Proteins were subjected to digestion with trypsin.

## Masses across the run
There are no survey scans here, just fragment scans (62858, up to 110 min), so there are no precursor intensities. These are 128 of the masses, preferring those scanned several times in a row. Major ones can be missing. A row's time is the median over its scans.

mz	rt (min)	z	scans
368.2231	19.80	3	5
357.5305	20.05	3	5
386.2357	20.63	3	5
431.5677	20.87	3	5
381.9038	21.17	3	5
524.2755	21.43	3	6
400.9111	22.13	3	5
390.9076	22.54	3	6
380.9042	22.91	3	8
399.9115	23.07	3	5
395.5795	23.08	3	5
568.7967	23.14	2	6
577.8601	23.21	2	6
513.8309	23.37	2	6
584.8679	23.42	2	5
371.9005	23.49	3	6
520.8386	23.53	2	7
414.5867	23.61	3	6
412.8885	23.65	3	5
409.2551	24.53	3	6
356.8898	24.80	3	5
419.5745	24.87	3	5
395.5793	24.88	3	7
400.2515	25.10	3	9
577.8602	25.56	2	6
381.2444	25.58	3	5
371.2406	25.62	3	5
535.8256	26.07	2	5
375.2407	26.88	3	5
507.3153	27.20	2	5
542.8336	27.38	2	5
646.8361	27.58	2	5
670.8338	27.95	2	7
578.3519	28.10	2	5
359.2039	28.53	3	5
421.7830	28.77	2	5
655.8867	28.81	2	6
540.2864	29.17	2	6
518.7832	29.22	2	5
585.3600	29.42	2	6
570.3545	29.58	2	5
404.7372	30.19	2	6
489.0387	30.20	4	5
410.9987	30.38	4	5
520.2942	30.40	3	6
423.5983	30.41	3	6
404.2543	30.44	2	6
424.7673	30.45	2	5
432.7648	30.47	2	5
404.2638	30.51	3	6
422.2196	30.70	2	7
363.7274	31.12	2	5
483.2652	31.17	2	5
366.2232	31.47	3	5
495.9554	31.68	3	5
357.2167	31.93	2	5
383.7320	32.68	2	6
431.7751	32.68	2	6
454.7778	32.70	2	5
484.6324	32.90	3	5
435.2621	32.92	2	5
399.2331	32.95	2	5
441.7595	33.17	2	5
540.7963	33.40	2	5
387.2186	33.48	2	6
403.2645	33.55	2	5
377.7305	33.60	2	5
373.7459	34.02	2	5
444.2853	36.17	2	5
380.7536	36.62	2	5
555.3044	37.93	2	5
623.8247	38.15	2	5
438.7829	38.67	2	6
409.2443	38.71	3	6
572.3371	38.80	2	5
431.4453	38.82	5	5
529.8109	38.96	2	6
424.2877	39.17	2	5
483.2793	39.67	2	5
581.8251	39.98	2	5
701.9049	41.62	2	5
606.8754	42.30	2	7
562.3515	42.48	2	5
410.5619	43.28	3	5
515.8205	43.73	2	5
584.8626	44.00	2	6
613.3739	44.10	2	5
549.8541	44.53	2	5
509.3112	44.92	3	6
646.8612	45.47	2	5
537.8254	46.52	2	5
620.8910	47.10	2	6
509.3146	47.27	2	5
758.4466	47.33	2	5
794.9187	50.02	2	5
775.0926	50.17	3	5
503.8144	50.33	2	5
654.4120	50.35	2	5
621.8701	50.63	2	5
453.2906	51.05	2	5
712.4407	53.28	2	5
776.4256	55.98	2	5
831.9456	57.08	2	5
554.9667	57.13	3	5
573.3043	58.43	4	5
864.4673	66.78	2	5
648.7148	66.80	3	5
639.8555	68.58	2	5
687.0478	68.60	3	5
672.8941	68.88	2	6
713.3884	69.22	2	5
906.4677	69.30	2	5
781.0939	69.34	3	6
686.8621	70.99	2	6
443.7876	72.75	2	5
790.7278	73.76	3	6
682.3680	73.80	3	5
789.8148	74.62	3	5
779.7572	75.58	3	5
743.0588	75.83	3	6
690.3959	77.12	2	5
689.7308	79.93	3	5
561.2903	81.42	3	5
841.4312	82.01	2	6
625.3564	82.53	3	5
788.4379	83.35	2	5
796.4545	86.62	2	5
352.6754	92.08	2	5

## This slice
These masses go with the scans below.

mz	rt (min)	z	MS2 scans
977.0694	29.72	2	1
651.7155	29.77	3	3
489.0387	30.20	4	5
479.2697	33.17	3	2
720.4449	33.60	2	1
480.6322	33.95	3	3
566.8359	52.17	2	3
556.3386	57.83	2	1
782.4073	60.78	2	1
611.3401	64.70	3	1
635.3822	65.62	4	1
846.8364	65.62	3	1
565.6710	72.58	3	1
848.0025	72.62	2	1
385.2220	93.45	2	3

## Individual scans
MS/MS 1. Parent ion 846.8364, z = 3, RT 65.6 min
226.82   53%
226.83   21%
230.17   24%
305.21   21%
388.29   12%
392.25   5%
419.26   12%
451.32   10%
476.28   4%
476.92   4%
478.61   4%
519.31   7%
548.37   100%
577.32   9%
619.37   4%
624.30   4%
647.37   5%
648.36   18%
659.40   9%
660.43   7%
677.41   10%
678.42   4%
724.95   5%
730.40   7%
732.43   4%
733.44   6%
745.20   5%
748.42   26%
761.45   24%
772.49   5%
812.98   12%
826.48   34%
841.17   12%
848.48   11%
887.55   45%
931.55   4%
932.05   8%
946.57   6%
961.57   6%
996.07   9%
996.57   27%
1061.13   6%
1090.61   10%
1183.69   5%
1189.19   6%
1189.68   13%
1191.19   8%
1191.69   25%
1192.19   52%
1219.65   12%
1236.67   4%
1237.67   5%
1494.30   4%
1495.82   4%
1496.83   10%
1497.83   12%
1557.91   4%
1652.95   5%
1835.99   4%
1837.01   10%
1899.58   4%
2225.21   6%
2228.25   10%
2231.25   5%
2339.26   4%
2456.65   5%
Peptide matches:
1) (tmtpro)-NGTAISLEEK(tmtpro)PLEPK(tmtpro) (very high)
Explained peaks:
cleaved tag 305.21
b1 419.26
y1 451.32
b2 476.28
y2 548.37
b3 577.32
b4 648.36
y3-H2O 659.40
y6^2+ 660.43
y3 677.41
y7^2+ 724.95
b5 761.45
y4-H2O 772.49
b10^2+ 826.48
prec-NH3^3+ 841.17
b6 848.48
y5 887.55
b12^2+ 931.55
b12^2+ M+1 932.05
b7 961.57
b13^2+ 996.07
b8 1090.61
b9 1219.65

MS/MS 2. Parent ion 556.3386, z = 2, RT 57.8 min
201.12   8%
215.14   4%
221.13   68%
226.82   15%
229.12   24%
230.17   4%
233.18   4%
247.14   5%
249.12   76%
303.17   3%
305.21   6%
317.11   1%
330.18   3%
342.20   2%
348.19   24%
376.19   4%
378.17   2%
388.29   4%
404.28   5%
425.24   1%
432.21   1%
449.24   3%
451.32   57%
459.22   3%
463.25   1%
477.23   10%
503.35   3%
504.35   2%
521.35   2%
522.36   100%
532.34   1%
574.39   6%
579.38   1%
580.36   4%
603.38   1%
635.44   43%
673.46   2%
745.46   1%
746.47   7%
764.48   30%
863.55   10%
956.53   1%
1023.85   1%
Peptide matches:
1) TFVEIAK(tmtpro) (very high)
Explained peaks:
int VE-CO 201.12
a2 221.13
int VE 229.12
int FV 247.14
b2 249.12
cleaved tag 305.21
b3-H2O 330.18
int VEI 342.20
b3 348.19
int FVE 376.19
a4 449.24
y1 451.32
b4-H2O 459.22
b4 477.23
y2-H2O 504.35
y2 522.36
y3 635.44
y4-H2O 746.47
y4 764.48
y5 863.55

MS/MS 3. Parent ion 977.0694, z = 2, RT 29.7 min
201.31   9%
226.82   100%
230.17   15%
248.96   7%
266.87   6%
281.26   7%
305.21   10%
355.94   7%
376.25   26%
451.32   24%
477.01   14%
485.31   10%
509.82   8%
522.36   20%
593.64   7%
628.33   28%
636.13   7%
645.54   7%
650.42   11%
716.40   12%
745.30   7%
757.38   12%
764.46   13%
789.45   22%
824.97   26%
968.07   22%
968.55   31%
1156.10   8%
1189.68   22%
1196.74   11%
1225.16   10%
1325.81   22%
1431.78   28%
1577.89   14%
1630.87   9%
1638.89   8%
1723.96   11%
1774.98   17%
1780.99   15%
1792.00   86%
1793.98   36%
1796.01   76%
Peptide matches:
1) (tmtpro)-AHDEK(tmtpro)NQAK(tmtpro) (very high)
Explained peaks:
cleaved tag 305.21
b1 376.25
y1 451.32
a2 485.31
y2 522.36
b3 628.33
y3 650.42
b7^2+ 716.40
b4 757.38
y4 764.46
y8^2+ 789.45
prec-H2O^2+ 968.07
prec-NH3^2+ 968.55
b5 1189.68
y6 1325.81
b7 1431.78
y8 1577.89

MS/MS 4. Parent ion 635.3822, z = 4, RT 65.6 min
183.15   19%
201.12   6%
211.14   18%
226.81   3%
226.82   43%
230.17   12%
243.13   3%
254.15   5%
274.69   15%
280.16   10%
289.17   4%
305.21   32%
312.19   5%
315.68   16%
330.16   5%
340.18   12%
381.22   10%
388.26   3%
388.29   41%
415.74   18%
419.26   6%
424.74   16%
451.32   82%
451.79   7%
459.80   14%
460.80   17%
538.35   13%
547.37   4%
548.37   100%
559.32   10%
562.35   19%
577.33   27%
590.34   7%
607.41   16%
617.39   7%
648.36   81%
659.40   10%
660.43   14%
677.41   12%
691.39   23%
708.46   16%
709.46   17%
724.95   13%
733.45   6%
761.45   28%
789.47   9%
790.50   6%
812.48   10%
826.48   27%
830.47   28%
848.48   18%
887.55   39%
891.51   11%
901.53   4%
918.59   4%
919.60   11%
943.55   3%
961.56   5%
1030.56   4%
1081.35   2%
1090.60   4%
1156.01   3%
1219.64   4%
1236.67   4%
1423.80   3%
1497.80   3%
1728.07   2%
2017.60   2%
The same neutral mass as scan 1, at another charge and at about the same time. The peaks in common include that scan's b9, b10^2+, y1, y2, y3, y5, y6^2+ and y7^2+.
Peptide matches:
1) (tmtpro)-NGTAISLEEK(tmtpro)PLEPK(tmtpro) (very high)
Explained peaks:
int PL-CO 183.15
int IS 201.12
int PL 211.14
int LE 243.13
y2^2+ 274.69
cleaved tag 305.21
int SLE 330.16
int PLE 340.18
b1 419.26
y1 451.32
y2 548.37
b3-H2O 559.32
int EK(tmtpro) 562.35
b3 577.33
b4 648.36
y3-H2O 659.40
y6^2+ 660.43
y3 677.41
int EEK(tmtpro) 691.39
y7^2+ 724.95
b5 761.45
y8^2+ 789.47
y4 790.50
b10^2+ 826.48
b6-H2O 830.47
b6 848.48
y5 887.55
b7-H2O 943.55
b7 961.56
b8 1090.60
b9 1219.64

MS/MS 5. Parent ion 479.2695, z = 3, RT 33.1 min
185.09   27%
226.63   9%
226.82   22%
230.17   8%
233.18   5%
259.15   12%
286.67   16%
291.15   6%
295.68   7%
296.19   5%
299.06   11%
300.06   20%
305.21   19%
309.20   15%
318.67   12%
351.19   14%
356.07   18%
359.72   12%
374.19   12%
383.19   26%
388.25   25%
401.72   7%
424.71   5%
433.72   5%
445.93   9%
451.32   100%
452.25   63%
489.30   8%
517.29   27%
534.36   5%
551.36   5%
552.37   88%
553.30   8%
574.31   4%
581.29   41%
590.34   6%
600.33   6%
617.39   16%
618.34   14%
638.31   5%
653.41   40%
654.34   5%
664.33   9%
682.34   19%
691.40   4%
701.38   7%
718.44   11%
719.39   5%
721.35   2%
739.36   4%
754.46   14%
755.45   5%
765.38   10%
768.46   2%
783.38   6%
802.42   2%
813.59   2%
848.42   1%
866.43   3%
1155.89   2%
Peptide matches:
1) (tmtpro)-M(ox)ETTTTK(tmtpro) (very high)
Explained peaks:
cleaved tag 305.21
y1 451.32
b1 452.25
b2-CH4SO 517.29
y2-H2O 534.36
y2 552.37
a2 553.30
b2 581.29
b3-CH4SO 618.34
y3 653.41
a3 654.34
b3-H2O 664.33
b3 682.34
b4-CH4SO 719.39
y4 754.46
b4-H2O 765.38
b4 783.38
b5-H2O 866.43

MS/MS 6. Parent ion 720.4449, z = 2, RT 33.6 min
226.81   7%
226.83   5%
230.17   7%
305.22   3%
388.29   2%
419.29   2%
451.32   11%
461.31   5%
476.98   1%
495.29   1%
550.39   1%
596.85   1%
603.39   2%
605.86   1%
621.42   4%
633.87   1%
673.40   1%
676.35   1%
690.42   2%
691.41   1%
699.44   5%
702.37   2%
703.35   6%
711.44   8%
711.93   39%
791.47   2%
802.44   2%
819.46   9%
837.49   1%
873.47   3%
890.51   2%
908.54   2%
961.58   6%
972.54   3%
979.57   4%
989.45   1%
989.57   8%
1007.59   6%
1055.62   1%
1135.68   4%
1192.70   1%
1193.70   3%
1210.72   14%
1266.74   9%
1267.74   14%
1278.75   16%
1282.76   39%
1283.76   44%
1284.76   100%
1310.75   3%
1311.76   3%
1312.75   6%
Peptide matches:
1) (tmtpro)-RAASEAVK(tmtpro) (very high)
Explained peaks:
cleaved tag 305.22
y1 451.32
b1 461.31
b7^2+ 495.29
y2 550.39
b3 603.39
y3 621.42
b4-NH3 673.40
b4 690.42
prec-H2O^2+ 711.44
prec-NH3^2+ 711.93
a5 791.47
b5-NH3 802.44
b5 819.46
y5 837.49
b6-NH3 873.47
b6 890.51
y6 908.54
a7 961.58
b7-NH3 972.54
y7 979.57
b7 989.57

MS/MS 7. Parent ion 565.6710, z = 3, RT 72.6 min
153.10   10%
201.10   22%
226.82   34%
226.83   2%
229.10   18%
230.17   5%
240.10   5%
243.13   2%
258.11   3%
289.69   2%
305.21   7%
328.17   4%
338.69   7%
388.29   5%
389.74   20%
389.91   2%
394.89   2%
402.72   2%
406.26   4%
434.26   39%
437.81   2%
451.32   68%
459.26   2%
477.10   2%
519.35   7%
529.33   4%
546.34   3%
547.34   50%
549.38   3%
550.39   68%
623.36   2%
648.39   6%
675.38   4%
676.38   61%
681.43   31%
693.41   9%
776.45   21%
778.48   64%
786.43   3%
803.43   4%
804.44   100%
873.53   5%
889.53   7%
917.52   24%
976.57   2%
Peptide matches:
1) (tmtpro)-EIEQLPMVK(tmtpro) (very high)
Explained peaks:
int PM-CO 201.10
int PM 229.10
int EQ-H2O 240.10
int IE 243.13
int EQ 258.11
cleaved tag 305.21
int PMV 328.17
y4^2+ 389.74
a1 406.26
b1 434.26
y1 451.32
a2 519.35
b2-H2O 529.33
b2 547.34
y2 550.39
a3 648.39
b3 676.38
y3 681.43
a4 776.45
y4 778.48
b4-H2O 786.43
b4 804.44
a5 889.53
b5 917.52

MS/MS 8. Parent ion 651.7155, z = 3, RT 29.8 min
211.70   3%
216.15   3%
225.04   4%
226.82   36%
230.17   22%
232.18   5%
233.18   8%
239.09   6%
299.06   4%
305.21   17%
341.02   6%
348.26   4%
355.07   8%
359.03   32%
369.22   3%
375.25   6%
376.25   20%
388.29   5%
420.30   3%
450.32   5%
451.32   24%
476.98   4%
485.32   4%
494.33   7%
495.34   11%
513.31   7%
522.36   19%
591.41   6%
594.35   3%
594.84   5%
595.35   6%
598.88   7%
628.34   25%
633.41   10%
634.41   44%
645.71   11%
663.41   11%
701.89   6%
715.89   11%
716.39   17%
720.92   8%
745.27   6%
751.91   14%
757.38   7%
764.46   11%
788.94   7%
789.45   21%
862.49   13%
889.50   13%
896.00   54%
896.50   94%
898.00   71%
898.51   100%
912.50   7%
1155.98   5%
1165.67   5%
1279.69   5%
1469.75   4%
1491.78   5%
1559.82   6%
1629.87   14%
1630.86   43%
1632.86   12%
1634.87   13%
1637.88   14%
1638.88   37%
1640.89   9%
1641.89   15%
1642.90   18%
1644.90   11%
Same neutral mass as scan 3, at another charge and at about the same time. Recurring here: scan 3's b1, b3, b4, b7^2+, y1, y2, y4 and y8^2+.
Peptide matches:
1) (tmtpro)-AHDEK(tmtpro)NQAK(tmtpro) (very high)
Explained peaks:
cleaved tag 305.21
a1 348.26
b1 376.25
y1 451.32
a2 485.32
b2 513.31
y2 522.36
b5^2+ 595.35
y5^2+ 598.88
b3 628.34
prec-H2O^3+ 645.71
y6^2+ 663.41
b7^2+ 716.39
y7^2+ 720.92
b8^2+ 751.91
b4 757.38
y4 764.46
y8^2+ 789.45

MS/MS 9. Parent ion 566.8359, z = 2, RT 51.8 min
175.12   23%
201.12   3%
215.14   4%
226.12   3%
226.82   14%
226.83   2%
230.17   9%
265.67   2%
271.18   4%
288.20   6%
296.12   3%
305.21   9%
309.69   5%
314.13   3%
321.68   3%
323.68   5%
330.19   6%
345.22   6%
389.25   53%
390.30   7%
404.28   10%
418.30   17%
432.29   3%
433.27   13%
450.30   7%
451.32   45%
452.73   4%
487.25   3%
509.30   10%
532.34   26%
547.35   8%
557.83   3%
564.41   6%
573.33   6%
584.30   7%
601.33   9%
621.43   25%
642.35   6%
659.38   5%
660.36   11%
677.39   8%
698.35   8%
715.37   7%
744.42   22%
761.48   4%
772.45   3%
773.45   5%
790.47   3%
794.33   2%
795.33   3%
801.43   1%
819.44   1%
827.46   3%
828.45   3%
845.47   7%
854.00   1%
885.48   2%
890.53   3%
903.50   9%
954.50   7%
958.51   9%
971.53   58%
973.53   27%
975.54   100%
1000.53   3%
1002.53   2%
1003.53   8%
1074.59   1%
Peptide matches:
1) (tmtpro)-INPDTLR (moderate)
Explained peaks:
y1 175.12
y2-NH3 271.18
y2 288.20
int PDT-H2O 296.12
cleaved tag 305.21
int PDT 314.13
y3 389.25
a1 390.30
b1 418.30
y4-NH3 487.25
b2 532.34
prec-H2O^2+ 557.83
y5-NH3 584.30
y5 601.33
y6-NH3 698.35
y6 715.37
b4 744.42
b5-H2O 827.46
b5 845.47

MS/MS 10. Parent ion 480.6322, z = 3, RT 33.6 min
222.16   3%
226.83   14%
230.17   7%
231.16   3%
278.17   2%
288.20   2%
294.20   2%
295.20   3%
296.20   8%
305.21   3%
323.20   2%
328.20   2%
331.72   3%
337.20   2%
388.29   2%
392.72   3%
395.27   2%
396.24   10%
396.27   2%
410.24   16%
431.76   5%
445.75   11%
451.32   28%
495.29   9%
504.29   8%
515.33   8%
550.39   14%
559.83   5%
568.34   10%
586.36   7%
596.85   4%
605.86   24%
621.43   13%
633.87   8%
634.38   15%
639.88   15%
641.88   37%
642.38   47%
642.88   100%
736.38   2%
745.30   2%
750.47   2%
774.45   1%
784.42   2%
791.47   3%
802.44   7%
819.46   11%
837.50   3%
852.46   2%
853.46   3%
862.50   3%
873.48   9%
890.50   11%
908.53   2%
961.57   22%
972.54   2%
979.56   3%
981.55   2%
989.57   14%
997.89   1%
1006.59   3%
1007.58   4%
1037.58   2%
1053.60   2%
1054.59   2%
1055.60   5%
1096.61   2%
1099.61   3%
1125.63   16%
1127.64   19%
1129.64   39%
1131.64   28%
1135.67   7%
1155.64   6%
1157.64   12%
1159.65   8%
The same neutral mass as scan 6, in a different charge state and at about the same time. Shared peaks include scan 6's b6, b7, b7^2+, y1, y2, y3, y5 and y6.
Peptide matches:
1) (tmtpro)-RAASEAVK(tmtpro) (very high)
Explained peaks:
b1^2+ 231.16
cleaved tag 305.21
b4-NH3^2+ 337.20
b5^2+ 410.24
b6^2+ 445.75
y1 451.32
b7^2+ 495.29
b2-NH3 515.33
y2 550.39
b3-NH3 586.36
y3 621.43
y4 750.47
a5 791.47
b5-NH3 802.44
b5 819.46
y5 837.50
a6 862.50
b6-NH3 873.48
b6 890.50
y6 908.53
a7 961.57
b7-NH3 972.54
b7 989.57

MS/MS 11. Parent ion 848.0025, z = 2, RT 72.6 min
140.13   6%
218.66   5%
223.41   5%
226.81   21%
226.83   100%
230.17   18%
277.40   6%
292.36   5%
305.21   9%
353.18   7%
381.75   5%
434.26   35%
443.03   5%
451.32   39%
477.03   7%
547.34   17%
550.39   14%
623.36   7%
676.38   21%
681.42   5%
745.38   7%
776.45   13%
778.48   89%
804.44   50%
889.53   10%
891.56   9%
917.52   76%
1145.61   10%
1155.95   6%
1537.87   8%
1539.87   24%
The same neutral mass as scan 7, at another charge and at about the same time. Shared peaks include scan 7's b2, b3, b4, b5, y1, y2, y3 and y4.
Peptide matches:
1) (tmtpro)-EIEQLPMVK(tmtpro) (very high)
Explained peaks:
cleaved tag 305.21
b1 434.26
y1 451.32
b2 547.34
y2 550.39
b3 676.38
y3 681.42
a4 776.45
y4 778.48
b4 804.44
a5 889.53
y5 891.56
b5 917.52
b7 1145.61

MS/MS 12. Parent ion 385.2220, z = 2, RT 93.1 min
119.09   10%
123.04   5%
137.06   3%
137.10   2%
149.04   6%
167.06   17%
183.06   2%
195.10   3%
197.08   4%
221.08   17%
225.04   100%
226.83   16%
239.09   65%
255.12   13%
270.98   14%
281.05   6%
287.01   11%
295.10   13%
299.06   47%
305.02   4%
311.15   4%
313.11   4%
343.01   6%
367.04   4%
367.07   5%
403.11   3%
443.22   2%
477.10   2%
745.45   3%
Peptide matches: no reliable match

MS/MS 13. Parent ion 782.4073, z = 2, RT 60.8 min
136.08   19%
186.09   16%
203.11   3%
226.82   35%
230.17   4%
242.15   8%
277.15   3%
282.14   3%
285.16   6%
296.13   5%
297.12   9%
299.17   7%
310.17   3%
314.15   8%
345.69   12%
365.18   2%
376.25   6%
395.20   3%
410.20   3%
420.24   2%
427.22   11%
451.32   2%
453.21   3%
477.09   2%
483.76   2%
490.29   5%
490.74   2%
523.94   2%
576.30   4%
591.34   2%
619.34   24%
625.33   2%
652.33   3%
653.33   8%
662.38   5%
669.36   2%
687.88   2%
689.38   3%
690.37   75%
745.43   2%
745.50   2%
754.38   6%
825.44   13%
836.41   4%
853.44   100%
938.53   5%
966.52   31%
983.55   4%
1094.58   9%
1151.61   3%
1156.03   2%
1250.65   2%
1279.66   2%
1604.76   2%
Peptide matches: unidentified

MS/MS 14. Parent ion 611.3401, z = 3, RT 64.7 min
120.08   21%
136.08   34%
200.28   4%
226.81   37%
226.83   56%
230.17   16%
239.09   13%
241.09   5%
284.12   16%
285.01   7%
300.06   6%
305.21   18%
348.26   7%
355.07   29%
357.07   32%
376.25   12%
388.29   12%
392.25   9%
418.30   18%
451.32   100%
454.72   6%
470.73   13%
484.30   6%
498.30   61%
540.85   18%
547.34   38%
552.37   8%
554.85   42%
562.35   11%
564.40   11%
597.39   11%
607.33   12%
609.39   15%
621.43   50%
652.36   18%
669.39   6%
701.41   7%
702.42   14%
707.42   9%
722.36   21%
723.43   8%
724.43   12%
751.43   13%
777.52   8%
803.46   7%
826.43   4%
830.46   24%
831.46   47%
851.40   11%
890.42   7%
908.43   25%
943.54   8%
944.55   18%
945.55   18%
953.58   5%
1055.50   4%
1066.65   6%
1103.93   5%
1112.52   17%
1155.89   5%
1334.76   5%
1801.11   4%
Peptide matches:
1) (tmtpro)-SSQDEGFGVGLK(tmtpro) (very high)
Explained peaks:
imm. F 120.08
cleaved tag 305.21
b1 392.25
y1 451.32
y2 564.40
b3 607.33
y3 621.43
b4 722.36
y5 777.52
b5 851.40
b6-H2O 890.42
b6 908.43
b7 1055.50
b8 1112.52

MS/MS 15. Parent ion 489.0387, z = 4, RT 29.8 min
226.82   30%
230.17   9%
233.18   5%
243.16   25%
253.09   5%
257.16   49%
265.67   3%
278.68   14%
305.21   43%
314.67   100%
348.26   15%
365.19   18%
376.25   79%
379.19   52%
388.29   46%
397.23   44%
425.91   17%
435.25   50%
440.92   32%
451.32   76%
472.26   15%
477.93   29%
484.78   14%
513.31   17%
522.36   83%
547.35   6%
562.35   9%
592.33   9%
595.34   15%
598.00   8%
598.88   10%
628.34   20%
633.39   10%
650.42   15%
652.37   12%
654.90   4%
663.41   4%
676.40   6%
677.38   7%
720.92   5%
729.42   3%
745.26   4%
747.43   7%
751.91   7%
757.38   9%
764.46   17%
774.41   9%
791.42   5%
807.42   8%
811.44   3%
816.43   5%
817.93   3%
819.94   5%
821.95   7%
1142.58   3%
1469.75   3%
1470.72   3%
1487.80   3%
Same neutral mass as scan 8, in a different charge state and at about the same time. Recurring here: scan 8's b5^2+, b8^2+, y1, y2, y4, y5^2+, y6^2+ and y7^2+.
Peptide matches:
1) (tmtpro)-AHDEK(tmtpro)NQAK(tmtpro) (very high)
Explained peaks:
int HD 253.09
b2^2+ 257.16
cleaved tag 305.21
b3^2+ 314.67
a1 348.26
b1 376.25
b4^2+ 379.19
b5^3+ 397.23
b6^3+ 435.25
y1 451.32
b7^3+ 477.93
prec-NH3^4+ 484.78
b2 513.31
y2 522.36
int K(tmtpro)N 547.35
int EK(tmtpro) 562.35
b5^2+ 595.34
y5^2+ 598.88
b3 628.34
y3-NH3 633.39
y3 650.42
b6^2+ 652.37
y6-NH3^2+ 654.90
y6^2+ 663.41
int EK(tmtpro)N 676.40
int DEK(tmtpro) 677.38
y7^2+ 720.92
y4-NH3 747.43
b8^2+ 751.91
b4 757.38
y4 764.46
int DEK(tmtpro)N 791.42

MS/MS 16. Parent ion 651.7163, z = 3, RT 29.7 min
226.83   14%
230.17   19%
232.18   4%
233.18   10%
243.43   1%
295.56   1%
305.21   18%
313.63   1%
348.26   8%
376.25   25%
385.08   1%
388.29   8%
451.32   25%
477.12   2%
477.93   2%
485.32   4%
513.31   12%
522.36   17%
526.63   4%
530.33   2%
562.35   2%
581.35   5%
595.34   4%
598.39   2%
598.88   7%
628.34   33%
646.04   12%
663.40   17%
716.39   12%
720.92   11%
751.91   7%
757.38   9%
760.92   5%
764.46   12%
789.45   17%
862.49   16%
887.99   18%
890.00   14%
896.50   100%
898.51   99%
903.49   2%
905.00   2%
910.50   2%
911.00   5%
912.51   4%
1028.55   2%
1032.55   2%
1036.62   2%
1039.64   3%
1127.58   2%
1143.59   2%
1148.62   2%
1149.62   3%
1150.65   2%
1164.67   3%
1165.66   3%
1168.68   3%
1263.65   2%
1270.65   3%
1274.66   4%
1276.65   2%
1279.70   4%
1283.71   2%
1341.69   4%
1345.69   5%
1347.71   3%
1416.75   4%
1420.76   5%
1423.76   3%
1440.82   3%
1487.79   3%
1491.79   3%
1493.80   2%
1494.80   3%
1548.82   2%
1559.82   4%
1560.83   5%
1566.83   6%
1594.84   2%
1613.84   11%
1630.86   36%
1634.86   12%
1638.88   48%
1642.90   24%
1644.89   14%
Same neutral mass as scan 15, at another charge and at about the same time. The peaks in common include that scan's b5^2+, b8^2+, y1, y2, y4, y5^2+, y6^2+ and y7^2+.
Peptide matches:
1) (tmtpro)-AHDEK(tmtpro)NQAK(tmtpro) (very high)
Explained peaks:
cleaved tag 305.21
a1 348.26
b1 376.25
y1 451.32
a2 485.32
b2 513.31
y2 522.36
y8^3+ 526.63
b5^2+ 595.34
y5^2+ 598.88
b3 628.34
prec-NH3^3+ 646.04
y6^2+ 663.40
b7^2+ 716.39
y7^2+ 720.92
b8^2+ 751.91
b4 757.38
y4 764.46
y8^2+ 789.45
y7 1440.82

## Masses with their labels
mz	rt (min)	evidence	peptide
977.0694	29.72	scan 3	(tmtpro)-AHDEK(tmtpro)NQAK(tmtpro)
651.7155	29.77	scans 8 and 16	(tmtpro)-AHDEK(tmtpro)NQAK(tmtpro)
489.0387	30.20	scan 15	(tmtpro)-AHDEK(tmtpro)NQAK(tmtpro)
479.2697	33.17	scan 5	(tmtpro)-M(ox)ETTTTK(tmtpro)
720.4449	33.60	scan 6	(tmtpro)-RAASEAVK(tmtpro)
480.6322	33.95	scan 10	(tmtpro)-RAASEAVK(tmtpro)
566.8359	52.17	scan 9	(tmtpro)-INPDTLR (uncertain)
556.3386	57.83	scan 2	TFVEIAK(tmtpro)
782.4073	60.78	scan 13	no label
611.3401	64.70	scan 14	(tmtpro)-SSQDEGFGVGLK(tmtpro)
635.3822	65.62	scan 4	(tmtpro)-NGTAISLEEK(tmtpro)PLEPK(tmtpro)
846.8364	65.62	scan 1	(tmtpro)-NGTAISLEEK(tmtpro)PLEPK(tmtpro)
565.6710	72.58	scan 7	(tmtpro)-EIEQLPMVK(tmtpro)
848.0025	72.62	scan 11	(tmtpro)-EIEQLPMVK(tmtpro)
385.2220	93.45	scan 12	no label